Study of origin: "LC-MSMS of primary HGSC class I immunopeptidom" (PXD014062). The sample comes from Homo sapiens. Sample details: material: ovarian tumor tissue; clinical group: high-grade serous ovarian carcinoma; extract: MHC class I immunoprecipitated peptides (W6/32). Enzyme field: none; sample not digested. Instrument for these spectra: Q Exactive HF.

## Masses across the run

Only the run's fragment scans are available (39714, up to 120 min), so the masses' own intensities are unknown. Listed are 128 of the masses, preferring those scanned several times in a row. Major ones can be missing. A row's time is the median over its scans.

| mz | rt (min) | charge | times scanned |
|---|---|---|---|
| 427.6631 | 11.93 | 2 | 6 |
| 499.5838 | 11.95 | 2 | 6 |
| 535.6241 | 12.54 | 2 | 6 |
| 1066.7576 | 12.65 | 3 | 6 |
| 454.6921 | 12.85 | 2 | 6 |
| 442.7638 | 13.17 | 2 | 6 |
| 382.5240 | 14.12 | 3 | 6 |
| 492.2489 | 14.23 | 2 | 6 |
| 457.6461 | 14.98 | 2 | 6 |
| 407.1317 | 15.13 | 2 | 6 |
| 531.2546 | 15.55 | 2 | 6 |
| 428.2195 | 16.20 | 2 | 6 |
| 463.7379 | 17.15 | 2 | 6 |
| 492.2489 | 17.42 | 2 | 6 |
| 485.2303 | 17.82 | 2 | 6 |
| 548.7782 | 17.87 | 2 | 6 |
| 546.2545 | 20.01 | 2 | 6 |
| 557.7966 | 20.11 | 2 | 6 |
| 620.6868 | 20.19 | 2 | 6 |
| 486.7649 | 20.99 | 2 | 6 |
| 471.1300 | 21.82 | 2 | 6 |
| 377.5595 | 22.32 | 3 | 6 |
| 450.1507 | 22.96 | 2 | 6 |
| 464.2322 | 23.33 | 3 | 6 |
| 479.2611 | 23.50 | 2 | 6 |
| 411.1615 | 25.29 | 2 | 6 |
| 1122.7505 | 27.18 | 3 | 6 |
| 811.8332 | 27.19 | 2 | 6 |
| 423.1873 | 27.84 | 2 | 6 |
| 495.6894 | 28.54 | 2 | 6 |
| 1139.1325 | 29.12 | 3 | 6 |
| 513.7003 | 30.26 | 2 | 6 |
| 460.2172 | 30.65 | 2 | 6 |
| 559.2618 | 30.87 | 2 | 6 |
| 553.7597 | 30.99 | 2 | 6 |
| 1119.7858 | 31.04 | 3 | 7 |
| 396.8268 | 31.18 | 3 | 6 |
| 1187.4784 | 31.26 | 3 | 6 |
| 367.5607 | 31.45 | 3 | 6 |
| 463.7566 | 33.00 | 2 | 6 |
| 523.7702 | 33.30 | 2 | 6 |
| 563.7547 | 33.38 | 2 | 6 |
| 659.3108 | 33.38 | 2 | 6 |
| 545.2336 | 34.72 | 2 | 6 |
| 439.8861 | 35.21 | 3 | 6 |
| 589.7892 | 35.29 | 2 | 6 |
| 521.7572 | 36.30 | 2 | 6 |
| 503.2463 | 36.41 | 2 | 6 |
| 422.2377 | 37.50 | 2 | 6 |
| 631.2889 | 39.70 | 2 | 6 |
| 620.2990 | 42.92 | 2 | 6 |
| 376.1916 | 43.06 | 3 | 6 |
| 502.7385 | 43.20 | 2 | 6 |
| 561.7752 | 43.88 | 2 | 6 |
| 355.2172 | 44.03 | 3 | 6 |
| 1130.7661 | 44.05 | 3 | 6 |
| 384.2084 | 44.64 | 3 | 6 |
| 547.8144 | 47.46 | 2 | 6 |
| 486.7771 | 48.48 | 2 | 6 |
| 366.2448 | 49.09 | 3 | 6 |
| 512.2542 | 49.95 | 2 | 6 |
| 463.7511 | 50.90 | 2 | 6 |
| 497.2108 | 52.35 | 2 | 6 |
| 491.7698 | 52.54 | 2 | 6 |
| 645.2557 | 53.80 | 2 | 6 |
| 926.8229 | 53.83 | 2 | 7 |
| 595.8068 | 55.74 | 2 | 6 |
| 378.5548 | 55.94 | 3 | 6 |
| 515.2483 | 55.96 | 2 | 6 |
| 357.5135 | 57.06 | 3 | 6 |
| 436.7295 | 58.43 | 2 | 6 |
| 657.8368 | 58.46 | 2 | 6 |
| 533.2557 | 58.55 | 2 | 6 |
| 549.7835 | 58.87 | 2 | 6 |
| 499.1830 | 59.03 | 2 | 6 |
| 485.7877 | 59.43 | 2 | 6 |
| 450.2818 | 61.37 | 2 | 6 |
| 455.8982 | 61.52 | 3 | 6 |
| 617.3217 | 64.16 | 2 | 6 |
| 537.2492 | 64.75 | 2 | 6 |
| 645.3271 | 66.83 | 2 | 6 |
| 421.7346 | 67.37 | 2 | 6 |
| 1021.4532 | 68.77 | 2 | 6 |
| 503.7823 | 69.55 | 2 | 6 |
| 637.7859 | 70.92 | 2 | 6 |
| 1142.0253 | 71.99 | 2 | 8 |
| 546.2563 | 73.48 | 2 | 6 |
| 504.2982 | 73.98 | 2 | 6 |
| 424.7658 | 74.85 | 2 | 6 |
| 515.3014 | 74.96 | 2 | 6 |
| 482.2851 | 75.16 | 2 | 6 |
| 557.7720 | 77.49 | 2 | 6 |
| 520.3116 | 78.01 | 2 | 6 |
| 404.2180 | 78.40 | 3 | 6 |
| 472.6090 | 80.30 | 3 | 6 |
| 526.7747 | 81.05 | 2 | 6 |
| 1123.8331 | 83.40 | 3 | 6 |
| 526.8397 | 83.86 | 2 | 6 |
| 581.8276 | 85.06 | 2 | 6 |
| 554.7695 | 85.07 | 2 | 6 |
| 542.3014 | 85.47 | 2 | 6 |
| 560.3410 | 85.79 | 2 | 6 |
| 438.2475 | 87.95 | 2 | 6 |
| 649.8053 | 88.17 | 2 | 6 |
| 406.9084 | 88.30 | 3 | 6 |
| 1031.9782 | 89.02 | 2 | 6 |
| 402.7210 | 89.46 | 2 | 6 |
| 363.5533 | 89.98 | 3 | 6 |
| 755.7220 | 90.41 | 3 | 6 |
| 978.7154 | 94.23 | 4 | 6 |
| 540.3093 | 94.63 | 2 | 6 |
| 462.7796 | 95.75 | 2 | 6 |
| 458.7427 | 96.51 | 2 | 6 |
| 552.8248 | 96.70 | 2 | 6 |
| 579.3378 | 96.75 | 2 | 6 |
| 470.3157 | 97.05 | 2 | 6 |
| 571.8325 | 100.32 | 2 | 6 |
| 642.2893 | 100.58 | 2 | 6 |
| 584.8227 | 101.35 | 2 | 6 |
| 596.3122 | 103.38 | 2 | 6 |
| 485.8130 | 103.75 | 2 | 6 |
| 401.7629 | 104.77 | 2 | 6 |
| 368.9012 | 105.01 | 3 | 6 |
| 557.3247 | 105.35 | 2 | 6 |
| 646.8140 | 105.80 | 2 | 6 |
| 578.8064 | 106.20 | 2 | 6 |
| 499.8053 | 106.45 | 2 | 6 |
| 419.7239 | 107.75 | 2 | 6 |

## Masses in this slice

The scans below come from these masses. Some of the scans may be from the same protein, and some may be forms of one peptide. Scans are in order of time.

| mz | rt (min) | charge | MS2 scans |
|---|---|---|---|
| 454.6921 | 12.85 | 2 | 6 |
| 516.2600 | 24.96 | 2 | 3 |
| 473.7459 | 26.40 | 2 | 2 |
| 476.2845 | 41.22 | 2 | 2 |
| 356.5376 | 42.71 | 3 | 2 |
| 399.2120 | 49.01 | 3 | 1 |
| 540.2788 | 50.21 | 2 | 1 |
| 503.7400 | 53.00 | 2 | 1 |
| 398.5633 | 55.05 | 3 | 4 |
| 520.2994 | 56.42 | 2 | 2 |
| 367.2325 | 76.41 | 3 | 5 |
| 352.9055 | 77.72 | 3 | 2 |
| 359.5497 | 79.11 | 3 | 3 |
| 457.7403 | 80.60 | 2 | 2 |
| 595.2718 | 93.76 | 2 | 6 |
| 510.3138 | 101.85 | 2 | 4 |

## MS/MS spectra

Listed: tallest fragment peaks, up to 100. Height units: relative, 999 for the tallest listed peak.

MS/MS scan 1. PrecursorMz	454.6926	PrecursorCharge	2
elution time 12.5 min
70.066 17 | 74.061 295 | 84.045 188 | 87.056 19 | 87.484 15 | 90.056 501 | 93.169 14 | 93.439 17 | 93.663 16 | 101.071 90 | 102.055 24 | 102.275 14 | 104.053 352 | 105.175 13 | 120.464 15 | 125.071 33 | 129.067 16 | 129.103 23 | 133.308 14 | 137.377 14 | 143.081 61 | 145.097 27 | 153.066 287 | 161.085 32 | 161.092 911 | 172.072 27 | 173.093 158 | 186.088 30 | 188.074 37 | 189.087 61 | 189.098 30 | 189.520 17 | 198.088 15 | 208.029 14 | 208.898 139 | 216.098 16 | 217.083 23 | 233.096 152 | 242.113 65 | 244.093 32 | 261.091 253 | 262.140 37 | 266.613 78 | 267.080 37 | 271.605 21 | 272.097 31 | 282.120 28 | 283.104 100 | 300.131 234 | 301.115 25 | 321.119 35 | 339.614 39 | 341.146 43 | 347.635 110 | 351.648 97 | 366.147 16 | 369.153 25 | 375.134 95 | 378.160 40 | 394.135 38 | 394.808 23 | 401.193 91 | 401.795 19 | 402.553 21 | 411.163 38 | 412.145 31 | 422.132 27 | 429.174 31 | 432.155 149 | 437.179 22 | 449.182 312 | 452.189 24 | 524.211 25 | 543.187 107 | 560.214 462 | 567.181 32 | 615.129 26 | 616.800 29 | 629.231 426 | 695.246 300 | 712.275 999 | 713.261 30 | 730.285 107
Matched peaks:
  90.056 y1
  161.092 y2
  262.140 y3
  261.091 b2
  375.134 b3
  432.155 b4
  560.214 b5
  143.081 y2-18
  543.187 b5-17
  629.231 b6-18
  730.285 b7-18
  233.096 a2
  145.097 int. TA-28
  172.072 int. NG
  173.093 int. TA
  186.088 int. GQ
  189.087 int. ST
  198.088 int. QS-18
  216.098 int. QS
  244.093 int. EN
  283.104 int. ENG-18
  300.131 int. NGQ
  301.115 int. ENG
  429.174 int. ENGQ
  74.061 immonium T
  84.045 immonium E-18
  87.056 immonium N
  101.071 immonium Q
  102.055 immonium E
  104.053 immonium M
Peptide matches:
#1 MENGQSTAA | 0.99
Protein: Poly(U)-binding-splicing factor PUF60 (PUF60, Q9UHX1)

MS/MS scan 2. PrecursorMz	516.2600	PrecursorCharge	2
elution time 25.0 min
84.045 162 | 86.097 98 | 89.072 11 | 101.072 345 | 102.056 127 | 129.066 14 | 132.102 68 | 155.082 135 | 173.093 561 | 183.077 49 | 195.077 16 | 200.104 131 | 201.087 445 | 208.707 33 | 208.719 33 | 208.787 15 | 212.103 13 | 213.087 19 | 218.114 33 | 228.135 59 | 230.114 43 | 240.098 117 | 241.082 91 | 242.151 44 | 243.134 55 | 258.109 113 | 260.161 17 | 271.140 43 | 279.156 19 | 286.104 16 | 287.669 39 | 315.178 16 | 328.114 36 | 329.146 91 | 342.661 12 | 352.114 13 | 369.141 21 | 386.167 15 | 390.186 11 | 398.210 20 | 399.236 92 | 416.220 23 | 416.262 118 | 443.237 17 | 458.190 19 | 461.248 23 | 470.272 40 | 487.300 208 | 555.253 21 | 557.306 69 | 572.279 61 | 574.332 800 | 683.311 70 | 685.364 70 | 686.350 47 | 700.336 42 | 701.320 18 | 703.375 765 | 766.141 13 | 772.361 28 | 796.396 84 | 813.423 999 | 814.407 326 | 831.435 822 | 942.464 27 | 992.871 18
Matched peaks:
  132.102 y1
  260.161 y2
  416.262 y3
  487.300 y4
  574.332 y5
  287.669 y5^2
  703.375 y6
  831.435 y7
  416.220 y7^2
  201.087 b2
  329.146 b3
  458.190 b4
  772.361 b7
  242.151 y2-18
  243.134 y2-17
  399.236 y3-17
  470.272 y4-17
  557.306 y5-17
  279.156 y5-17^2
  685.364 y6-18
  686.350 y6-17
  813.423 y7-18
  814.407 y7-17
  942.464 y8-18
  183.077 b2-18
  173.093 a2
  230.114 int. EQ-28
  240.098 int. EQ-18
  258.109 int. EQ
  315.178 int. SAR
  443.237 int. SARQ
  84.045 immonium E-18
  86.097 immonium L/I
  101.072 immonium Q
  102.056 immonium E
Peptide matches:
#1 AEQESARQL | 0.99
Protein: Plectin (PLEC, Q15149)

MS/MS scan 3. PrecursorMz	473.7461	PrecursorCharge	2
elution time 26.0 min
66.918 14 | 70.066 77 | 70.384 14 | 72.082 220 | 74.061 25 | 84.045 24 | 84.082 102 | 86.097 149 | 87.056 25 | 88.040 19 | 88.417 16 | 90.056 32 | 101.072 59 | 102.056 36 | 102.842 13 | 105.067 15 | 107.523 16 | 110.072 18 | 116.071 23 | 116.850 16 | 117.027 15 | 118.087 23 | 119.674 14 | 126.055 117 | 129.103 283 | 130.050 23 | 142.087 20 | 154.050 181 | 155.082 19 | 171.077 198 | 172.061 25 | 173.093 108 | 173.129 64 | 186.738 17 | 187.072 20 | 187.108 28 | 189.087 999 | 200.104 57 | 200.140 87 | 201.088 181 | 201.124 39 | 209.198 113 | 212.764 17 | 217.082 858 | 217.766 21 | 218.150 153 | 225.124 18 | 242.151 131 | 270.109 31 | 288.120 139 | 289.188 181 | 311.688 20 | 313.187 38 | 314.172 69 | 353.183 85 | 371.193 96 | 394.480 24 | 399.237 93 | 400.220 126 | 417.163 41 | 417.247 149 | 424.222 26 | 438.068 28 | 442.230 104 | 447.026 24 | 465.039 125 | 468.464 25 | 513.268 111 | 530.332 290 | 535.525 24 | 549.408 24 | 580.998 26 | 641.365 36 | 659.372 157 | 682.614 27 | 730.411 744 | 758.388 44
Matched peaks:
  90.056 y1
  218.150 y2
  289.188 y3
  417.247 y4
  530.332 y5
  659.372 y6
  730.411 y7
  217.082 b2
  288.120 b3
  417.163 b4
  200.140 y2-18
  201.124 y2-17
  399.237 y4-18
  400.220 y4-17
  641.365 y6-18
  270.109 b3-18
  189.087 a2
  173.093 int. EA-28
  200.104 int. QA
  201.088 int. EA
  242.151 int. IQ
  313.187 int. IQA
  314.172 int. AEI
  353.183 int. EIQ-18
  371.193 int. EIQ
  442.230 int. AEIQ
  84.045 immonium E-18
  84.082 immonium K-17
  86.097 immonium L/I
  101.072 immonium Q
  102.056 immonium E
Peptide matches:
#1 SEAEIQAKA | 0.99
Protein: Plectin (PLEC, Q15149)

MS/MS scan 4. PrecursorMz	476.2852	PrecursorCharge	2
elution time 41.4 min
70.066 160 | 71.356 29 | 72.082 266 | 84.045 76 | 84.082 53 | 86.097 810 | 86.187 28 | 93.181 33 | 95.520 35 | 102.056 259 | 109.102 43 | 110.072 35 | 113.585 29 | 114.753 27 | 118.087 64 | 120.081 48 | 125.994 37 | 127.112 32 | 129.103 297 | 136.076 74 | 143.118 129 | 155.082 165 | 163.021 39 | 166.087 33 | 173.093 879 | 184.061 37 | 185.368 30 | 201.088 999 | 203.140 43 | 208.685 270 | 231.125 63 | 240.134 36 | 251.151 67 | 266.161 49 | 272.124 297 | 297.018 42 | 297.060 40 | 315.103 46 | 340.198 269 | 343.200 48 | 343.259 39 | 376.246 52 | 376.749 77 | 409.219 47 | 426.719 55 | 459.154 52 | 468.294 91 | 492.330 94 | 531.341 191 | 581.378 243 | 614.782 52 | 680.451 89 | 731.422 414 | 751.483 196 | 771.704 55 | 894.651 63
Matched peaks:
  203.140 y2
  340.198 y3
  468.294 y4
  581.378 y5
  680.451 y6
  751.483 y7
  376.246 y7^2
  201.088 b2
  272.124 b3
  731.422 b7-18
  173.093 a2
  251.151 int. HI
  266.161 int. KH
  492.330 int. LKHI
  72.082 immonium V
  84.045 immonium E-18
  84.082 immonium K-17
  86.097 immonium L/I
  102.056 immonium E
  110.072 immonium H
Peptide matches:
#1 AEAVLKHIA | 0.99
Protein: Ubiquitin-like modifier-activating enzyme 6 (UBA6, A0AVT1)

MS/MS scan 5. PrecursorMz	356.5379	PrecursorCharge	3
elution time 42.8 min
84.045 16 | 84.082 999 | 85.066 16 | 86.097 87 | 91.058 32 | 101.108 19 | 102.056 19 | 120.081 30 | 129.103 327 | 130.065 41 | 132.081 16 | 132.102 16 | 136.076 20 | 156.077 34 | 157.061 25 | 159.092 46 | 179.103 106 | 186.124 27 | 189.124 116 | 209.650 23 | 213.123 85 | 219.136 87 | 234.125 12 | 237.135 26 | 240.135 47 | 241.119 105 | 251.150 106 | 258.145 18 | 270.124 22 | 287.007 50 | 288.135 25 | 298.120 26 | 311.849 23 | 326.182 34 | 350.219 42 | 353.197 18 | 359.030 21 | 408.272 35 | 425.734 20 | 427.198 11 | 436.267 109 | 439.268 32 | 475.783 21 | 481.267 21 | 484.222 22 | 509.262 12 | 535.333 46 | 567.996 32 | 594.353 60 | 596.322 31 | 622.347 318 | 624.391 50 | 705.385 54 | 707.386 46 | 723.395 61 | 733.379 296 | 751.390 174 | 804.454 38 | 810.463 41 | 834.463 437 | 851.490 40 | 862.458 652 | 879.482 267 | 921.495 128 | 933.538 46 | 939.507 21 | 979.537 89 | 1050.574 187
Matched peaks:
  189.124 y2
  326.182 y3
  439.268 y4
  624.391 y6
  810.463 y7
  939.507 y8
  258.145 b2
  879.482 b7
  921.495 y8-18
  240.135 b2-18
  241.119 b2-17
  427.198 b3-17
  484.222 b4-17
  862.458 b7-17
  481.267 b8-17^2
  101.108 a1
  851.490 a7
  350.219 int. LHV
  436.267 int. GKLH
  84.045 immonium E-18
  84.082 immonium K-17
  86.097 immonium L/I
  102.056 immonium E
  159.092 immonium W
Peptide matches:
#1 KEWGKLHVA | 0.99
Protein: Plectin (PLEC, Q15149)

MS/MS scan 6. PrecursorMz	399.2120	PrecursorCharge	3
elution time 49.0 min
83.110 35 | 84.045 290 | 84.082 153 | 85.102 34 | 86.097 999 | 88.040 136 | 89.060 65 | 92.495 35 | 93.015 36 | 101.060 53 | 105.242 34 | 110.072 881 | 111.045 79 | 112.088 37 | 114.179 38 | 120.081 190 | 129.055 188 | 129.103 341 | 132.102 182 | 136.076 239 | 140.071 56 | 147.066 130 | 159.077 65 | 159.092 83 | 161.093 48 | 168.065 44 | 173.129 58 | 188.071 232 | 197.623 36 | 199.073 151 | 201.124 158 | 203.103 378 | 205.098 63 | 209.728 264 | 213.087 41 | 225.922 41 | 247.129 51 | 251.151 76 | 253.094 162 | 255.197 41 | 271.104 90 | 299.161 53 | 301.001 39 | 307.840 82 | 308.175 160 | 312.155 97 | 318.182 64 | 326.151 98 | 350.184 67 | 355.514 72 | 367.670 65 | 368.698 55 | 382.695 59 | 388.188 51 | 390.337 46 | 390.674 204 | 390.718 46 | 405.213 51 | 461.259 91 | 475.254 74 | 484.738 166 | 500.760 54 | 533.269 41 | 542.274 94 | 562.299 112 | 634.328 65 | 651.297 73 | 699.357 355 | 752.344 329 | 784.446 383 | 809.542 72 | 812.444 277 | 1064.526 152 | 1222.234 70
Matched peaks:
  132.102 y1
  247.129 y2
  634.328 y5
  562.299 b4
  699.357 b5
  350.184 b5^2
  812.444 b6
  475.254 b7^2
  1064.526 b8
  784.446 a6
  84.045 immonium E-18
  86.097 immonium L/I
  88.040 immonium D
  110.072 immonium H
  112.088 immonium R-17
  136.076 immonium Y
Peptide matches:
#1 RLYEHIHDL | 0.98
Protein: Epithelial cell-transforming sequence 2 oncogene-like (ECT2L, Q008S8)

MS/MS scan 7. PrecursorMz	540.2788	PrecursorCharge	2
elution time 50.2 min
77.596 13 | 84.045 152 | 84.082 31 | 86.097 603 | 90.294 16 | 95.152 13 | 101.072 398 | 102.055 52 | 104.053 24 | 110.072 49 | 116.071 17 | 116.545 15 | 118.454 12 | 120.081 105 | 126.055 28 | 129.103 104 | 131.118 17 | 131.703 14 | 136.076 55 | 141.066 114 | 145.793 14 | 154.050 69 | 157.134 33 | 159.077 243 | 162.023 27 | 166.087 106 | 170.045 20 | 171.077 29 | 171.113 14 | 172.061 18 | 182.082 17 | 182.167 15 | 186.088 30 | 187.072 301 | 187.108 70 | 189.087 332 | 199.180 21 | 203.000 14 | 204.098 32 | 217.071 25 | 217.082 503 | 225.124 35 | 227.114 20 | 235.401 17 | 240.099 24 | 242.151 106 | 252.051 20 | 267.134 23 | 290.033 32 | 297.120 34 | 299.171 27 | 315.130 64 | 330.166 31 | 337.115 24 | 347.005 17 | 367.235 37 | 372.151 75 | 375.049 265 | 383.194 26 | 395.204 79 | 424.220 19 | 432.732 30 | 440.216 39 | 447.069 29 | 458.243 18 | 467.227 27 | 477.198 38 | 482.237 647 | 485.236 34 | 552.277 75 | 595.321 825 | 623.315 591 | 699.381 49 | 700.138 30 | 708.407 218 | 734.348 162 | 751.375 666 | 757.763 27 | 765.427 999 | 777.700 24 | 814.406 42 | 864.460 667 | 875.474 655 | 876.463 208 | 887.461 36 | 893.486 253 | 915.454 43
Matched peaks:
  182.082 y1
  395.204 y3
  482.237 y4
  595.321 y5
  708.407 y6
  765.427 y7
  893.486 y8
  187.072 b2
  315.130 b3
  372.151 b4
  485.236 b5
  875.474 y8-18
  876.463 y8-17
  297.120 b3-18
  467.227 b5-18
  159.077 a2
  171.113 int. GL
  186.088 int. QG
  299.171 int. QGL
  84.045 immonium E-18
  86.097 immonium L/I
  101.072 immonium Q
  102.055 immonium E
  136.076 immonium Y
Peptide matches:
#1 GEQGLISRGY | 0.99
Protein: Periplakin (PPL, O60437)
Likely also present: SELQARETF, charge 2, m/z 540.77; its peaks: y1 166.087, b2 217.082, y2 267.134, b3 330.166, y4 552.277, y5 623.315, y6 751.375, b7 814.406, y7 864.460, b8 915.454

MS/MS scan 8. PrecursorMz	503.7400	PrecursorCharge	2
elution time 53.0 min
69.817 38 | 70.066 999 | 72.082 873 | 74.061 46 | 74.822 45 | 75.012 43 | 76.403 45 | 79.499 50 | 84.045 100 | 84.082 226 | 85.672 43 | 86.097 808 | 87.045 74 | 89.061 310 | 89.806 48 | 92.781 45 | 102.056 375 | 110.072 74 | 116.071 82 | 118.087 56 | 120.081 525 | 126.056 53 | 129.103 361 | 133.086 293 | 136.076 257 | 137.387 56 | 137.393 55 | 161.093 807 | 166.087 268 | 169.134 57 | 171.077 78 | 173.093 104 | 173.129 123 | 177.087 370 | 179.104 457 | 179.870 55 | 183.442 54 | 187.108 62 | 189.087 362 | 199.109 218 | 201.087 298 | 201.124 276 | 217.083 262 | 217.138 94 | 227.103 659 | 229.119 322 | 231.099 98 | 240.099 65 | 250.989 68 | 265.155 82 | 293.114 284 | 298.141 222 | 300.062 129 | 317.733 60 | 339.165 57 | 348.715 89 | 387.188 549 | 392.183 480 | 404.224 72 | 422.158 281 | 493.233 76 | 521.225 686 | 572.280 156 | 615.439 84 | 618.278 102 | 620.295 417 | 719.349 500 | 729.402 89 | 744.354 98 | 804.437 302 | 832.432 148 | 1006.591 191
Matched peaks:
  161.093 y2
  387.188 y4
  229.119 b2
  392.183 b3
  521.225 b4
  620.295 b5
  201.124 a2
  493.233 a4
  298.141 int. PEA
  422.158 int. EYE
  70.066 immonium P
  72.082 immonium V
  84.045 immonium E-18
  102.056 immonium E
  136.076 immonium Y
Peptide matches:
#1 VEYEVPEAA | 0.98
Protein: Poly(U)-binding-splicing factor PUF60 (PUF60, Q9UHX1)

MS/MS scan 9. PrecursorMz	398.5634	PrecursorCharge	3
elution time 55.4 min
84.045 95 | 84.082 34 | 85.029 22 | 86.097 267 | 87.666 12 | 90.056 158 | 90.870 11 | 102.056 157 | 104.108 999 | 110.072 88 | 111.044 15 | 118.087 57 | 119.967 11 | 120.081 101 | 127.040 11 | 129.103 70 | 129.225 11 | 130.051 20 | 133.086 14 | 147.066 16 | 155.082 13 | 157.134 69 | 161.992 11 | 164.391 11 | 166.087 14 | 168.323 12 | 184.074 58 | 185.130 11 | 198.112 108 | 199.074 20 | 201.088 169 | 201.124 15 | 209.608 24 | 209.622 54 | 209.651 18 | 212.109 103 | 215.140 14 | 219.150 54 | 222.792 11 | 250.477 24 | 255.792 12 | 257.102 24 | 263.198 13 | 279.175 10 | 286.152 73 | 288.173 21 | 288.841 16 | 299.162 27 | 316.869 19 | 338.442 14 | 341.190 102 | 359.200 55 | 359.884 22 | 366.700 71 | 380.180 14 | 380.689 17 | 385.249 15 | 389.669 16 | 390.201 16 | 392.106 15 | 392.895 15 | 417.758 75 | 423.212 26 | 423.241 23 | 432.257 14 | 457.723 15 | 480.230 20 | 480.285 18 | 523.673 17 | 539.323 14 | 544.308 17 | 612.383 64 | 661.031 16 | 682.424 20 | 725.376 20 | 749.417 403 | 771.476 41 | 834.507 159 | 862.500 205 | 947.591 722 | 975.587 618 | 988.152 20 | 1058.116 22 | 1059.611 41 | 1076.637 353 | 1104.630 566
Matched peaks:
  90.056 y1
  771.476 y7
  286.152 b2
  423.212 b3
  212.109 b3^2
  480.230 b4
  749.417 b6
  862.500 b7
  975.587 b8
  1104.630 b9
  201.088 y2-18
  366.700 b6-17^2
  423.241 b7-17^2
  544.308 b9-17^2
  834.507 a7
  947.591 a8
  1076.637 a9
  392.895 p-17^3
  84.045 immonium E-18
  86.097 immonium L/I
  102.056 immonium E
  110.072 immonium H
Peptide matches:
#1 REHGIRLLEA | 0.99
Protein: Plectin (PLEC, Q15149) (or a close relative)

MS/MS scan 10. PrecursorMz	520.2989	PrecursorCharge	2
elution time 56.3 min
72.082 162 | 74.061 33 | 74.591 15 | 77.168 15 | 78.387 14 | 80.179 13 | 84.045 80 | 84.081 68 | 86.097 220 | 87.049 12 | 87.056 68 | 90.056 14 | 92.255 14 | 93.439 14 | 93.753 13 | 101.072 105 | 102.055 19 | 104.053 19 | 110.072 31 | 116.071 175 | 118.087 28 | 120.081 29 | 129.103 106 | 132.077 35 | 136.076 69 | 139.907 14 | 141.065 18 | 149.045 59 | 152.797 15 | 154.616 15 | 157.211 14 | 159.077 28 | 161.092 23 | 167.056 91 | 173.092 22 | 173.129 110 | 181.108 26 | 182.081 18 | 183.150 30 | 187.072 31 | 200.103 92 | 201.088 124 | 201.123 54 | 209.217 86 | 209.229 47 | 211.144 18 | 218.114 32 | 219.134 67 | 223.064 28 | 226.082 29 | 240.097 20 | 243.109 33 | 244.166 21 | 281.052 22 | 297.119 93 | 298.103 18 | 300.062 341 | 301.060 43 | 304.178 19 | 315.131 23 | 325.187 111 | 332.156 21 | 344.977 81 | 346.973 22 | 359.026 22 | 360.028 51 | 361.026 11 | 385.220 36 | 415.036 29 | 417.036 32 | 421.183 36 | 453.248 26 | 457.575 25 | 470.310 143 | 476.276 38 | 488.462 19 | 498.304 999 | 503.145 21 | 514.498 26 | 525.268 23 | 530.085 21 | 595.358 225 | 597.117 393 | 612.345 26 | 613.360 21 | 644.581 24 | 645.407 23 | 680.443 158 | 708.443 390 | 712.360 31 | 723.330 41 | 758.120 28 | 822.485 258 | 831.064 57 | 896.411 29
Matched peaks:
  90.056 y1
  218.114 y2
  332.156 y3
  385.220 b3
  498.304 b4
  595.358 b5
  708.443 b6
  822.485 b7
  200.103 y2-18
  201.088 y2-17
  315.131 y3-17
  525.268 y5-17
  470.310 a4
  680.443 a6
  325.187 int. PLN
  453.248 int. PLNQ
  72.082 immonium V
  84.045 immonium E-18
  86.097 immonium L/I
  87.056 immonium N
  101.072 immonium Q
  102.055 immonium E
Peptide matches:
#1 REVLPLNQA | 0.99
Protein: Protein ABHD14A (ABHD14A, Q9BUJ0)

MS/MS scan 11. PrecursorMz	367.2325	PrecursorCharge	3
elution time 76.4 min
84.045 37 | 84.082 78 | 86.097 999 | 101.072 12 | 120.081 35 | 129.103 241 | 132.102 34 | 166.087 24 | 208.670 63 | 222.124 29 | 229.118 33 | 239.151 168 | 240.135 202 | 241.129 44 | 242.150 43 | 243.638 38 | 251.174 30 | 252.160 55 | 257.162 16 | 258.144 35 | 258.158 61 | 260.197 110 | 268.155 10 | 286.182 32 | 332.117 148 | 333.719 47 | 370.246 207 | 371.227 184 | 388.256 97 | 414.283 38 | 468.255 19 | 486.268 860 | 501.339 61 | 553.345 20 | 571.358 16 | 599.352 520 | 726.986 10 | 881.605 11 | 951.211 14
Matched peaks:
  132.102 y1
  260.197 y2
  388.256 y3
  501.339 y4
  251.174 y4^2
  258.158 b2
  486.268 b4
  243.638 b4^2
  599.352 b5
  370.246 y3-18
  371.227 y3-17
  241.129 b2-17
  468.255 b4-18
  571.358 a5
  229.118 int. ID
  242.150 int. IQ
  257.162 int. QK
  84.045 immonium Q-17
  84.082 immonium K-17
  86.097 immonium L/I
  101.072 immonium Q
Peptide matches:
#1 TRIDLIQKL | 0.99
Protein: Suppressor of cytokine signaling 6 (SOCS6, O14544)

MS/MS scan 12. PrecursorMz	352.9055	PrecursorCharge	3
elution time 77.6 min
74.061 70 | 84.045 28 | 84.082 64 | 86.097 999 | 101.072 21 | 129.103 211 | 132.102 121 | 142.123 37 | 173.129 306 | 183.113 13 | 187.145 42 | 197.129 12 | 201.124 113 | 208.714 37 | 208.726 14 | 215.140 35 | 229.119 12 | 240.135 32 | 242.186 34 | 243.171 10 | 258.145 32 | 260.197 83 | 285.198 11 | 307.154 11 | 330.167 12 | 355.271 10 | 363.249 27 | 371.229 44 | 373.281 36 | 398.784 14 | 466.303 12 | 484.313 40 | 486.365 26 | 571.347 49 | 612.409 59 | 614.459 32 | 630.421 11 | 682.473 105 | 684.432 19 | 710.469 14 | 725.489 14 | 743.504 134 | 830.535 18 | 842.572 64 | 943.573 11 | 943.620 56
Matched peaks:
  132.102 y1
  260.197 y2
  373.281 y3
  187.145 y3^2
  486.365 y4
  614.459 y5
  743.504 y6
  842.572 y7
  943.620 y8
  215.140 b2
  571.347 b5
  684.432 b6
  242.186 y2-18
  243.171 y2-17
  355.271 y3-18
  725.489 y6-18
  363.249 y6-18^2
  197.129 b2-18
  173.129 int. TV-28
  183.113 int. TV-18
  201.124 int. TV
  229.119 int. VE
  240.135 int. EK-18
  258.145 int. EK
  330.167 int. TVE
  371.229 int. EKI
  484.313 int. EKII
  74.061 immonium T
  84.045 immonium E-18
  84.082 immonium K-17
  86.097 immonium L/I
Peptide matches:
#1 ITVEKIIKI | 0.99
Protein: Plectin (PLEC, Q15149)

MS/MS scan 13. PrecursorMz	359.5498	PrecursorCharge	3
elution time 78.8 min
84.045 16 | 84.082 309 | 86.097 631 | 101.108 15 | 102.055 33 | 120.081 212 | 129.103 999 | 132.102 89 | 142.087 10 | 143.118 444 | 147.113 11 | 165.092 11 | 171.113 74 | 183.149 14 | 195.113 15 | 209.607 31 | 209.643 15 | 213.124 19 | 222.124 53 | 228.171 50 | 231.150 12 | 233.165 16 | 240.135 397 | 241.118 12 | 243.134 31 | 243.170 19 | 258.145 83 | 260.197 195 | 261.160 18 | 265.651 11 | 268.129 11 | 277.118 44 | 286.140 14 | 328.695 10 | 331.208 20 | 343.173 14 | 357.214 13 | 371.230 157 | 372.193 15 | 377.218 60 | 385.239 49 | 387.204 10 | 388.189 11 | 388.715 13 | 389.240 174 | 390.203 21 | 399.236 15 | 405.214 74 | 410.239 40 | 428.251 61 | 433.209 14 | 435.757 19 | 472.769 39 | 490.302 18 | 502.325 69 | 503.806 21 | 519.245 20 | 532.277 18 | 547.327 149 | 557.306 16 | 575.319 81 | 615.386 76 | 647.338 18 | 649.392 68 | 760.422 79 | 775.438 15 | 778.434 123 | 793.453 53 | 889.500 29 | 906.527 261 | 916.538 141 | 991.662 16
Matched peaks:
  132.102 y1
  260.197 y2
  389.240 y3
  502.325 y4
  649.392 y5
  778.434 y6
  906.527 y7
  171.113 b2
  428.251 b4
  575.319 b5
  243.170 y2-17
  371.230 y3-18
  760.422 y6-18
  889.500 y7-17
  410.239 b4-18
  557.306 b5-18
  143.118 a2
  547.327 a5
  228.171 int. VK
  233.165 int. FL-28
  240.135 int. KE-18
  243.134 int. LE
  258.145 int. KE
  261.160 int. FL
  277.118 int. EF
  357.214 int. VKE
  372.193 int. EFL-18
  387.204 int. KEF-18
  390.203 int. EFL
  405.214 int. KEF
  519.245 int. EFLE
  84.045 immonium E-18
  84.082 immonium K-17
  86.097 immonium L/I
  101.108 immonium K
  102.055 immonium E
  120.081 immonium F
Peptide matches:
#1 AVKEFLEKL | 0.99
Protein: Acyl-protein thioesterase 2 (LYPLA2, O95372)

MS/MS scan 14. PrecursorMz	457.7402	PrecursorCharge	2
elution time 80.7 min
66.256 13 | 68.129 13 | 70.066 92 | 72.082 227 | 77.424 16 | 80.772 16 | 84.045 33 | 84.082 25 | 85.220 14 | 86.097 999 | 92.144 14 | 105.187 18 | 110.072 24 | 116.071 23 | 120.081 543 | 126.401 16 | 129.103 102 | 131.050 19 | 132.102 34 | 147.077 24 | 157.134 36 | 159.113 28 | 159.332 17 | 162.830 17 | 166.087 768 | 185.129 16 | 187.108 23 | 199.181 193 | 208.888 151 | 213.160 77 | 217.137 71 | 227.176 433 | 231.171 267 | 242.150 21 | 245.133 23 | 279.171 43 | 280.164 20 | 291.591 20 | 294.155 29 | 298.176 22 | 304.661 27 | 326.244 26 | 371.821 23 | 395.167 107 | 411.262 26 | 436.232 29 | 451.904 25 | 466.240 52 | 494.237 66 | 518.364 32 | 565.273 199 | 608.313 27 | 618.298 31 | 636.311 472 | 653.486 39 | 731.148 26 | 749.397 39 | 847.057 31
Matched peaks:
  166.087 y1
  279.171 y2
  395.167 b4
  494.237 b5
  565.273 b6
  636.311 b7
  749.397 b8
  618.298 b7-18
  466.240 a5
  608.313 a7
  157.134 int. AL-28
  185.129 int. AL
  242.150 int. VAA
  294.155 int. HGV
  72.082 immonium V
  84.045 immonium E-18
  86.097 immonium L/I
  110.072 immonium H
  120.081 immonium F
Peptide matches:
#1 AEHGVAALF | 0.99
Protein: Acyl-CoA synthetase short-chain family member 3, mitochondrial (ACSS3, Q9H6R3)

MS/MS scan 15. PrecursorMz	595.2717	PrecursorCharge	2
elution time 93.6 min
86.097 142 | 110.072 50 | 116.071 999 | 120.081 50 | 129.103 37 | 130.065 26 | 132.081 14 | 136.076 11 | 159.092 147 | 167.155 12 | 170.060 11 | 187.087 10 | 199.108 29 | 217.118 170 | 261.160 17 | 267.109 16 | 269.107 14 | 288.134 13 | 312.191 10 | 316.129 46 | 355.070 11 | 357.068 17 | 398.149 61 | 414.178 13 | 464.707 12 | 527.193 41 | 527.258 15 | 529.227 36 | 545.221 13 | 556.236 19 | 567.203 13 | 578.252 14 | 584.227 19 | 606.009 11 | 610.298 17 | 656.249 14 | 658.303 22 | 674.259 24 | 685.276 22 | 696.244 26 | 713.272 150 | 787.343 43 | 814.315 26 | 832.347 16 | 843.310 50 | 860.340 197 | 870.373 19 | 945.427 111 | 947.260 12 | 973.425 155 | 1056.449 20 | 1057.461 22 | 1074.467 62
Matched peaks:
  116.071 y1
  217.118 y2
  316.129 b2
  584.227 b4
  713.272 b5
  860.340 b6
  973.425 b7
  1074.467 b8
  199.108 y2-18
  312.191 y3-18
  288.134 a2
  556.236 a4
  685.276 a5
  832.347 a6
  945.427 a7
  261.160 int. FL
  267.109 int. HE
  269.107 int. MH
  398.149 int. EMH
  414.178 int. HEF
  527.193 int. EMHE
  527.258 int. HEFL
  545.221 int. MHEF
  86.097 immonium L/I
  110.072 immonium H
  120.081 immonium F
  159.092 immonium W
Peptide matches:
#1 WEMHEFLTP | 0.99
Protein: InaD-like protein (PATJ, Q8NI35)

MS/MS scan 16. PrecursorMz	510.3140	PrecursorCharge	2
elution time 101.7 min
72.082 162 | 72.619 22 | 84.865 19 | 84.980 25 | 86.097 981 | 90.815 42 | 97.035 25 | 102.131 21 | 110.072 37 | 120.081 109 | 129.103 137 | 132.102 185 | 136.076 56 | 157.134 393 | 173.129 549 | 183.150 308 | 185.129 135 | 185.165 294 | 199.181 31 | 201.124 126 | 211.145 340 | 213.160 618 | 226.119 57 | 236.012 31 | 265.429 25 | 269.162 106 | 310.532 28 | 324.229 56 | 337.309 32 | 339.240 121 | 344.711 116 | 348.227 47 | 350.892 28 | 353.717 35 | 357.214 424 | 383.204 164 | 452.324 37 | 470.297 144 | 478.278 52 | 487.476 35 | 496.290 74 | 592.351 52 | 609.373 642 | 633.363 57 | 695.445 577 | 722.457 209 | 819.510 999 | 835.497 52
Matched peaks:
  132.102 y1
  269.162 y2
  383.204 y3
  496.290 y4
  609.373 y5
  722.457 y6
  819.510 y7
  201.124 b2
  478.278 y4-18
  592.351 y5-17
  173.129 a2
  183.150 int. IP-28
  211.145 int. IP
  324.229 int. IPL
  86.097 immonium L/I
  110.072 immonium H
Peptide matches:
#1 SIPLLINHL | 0.99
Protein: Exportin-2 (CSE1L, P55060)

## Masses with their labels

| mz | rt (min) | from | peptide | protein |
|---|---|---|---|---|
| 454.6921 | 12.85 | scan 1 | MENGQSTAA | PUF60 |
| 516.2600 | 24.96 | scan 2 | AEQESARQL | PLEC |
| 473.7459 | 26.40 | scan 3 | SEAEIQAKA | PLEC |
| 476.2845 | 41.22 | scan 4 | AEAVLKHIA | UBA6 |
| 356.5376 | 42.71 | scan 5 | KEWGKLHVA | PLEC |
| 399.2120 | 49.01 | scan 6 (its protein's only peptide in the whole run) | RLYEHIHDL | ECT2L (rests on one peptide) |
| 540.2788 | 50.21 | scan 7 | GEQGLISRGY | PPL |
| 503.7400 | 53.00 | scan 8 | VEYEVPEAA | PUF60 |
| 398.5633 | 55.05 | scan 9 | REHGIRLLEA | PLEC (or a close relative) |
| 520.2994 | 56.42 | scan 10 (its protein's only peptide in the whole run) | REVLPLNQA | ABHD14A (rests on one peptide) |
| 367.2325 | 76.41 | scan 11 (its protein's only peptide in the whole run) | TRIDLIQKL | SOCS6 (rests on one peptide) |
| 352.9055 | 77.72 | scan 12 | ITVEKIIKI | PLEC |
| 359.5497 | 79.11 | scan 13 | AVKEFLEKL | LYPLA2 |
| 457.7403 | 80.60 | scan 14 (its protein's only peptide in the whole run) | AEHGVAALF | ACSS3 (rests on one peptide) |
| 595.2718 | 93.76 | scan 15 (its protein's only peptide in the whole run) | WEMHEFLTP | PATJ (rests on one peptide) |
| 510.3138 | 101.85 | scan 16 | SIPLLINHL | CSE1L |

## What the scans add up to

- Scans 1 and 8: 2 peptides of Poly(U)-binding-splicing factor PUF60 (PUF60, Q9UHX1). These scans cover residues 44-52 and 175-183 of its 559 residues.
- Scans 2, 3, 5, 9 and 12: 5 peptides of Plectin (PLEC, Q15149). These scans cover residues 505-513, 1566-1574, 2165-2173, 2936-2945 and 3087-3095 of its 4684 residues. 1 of the peptides could also come from a close relative.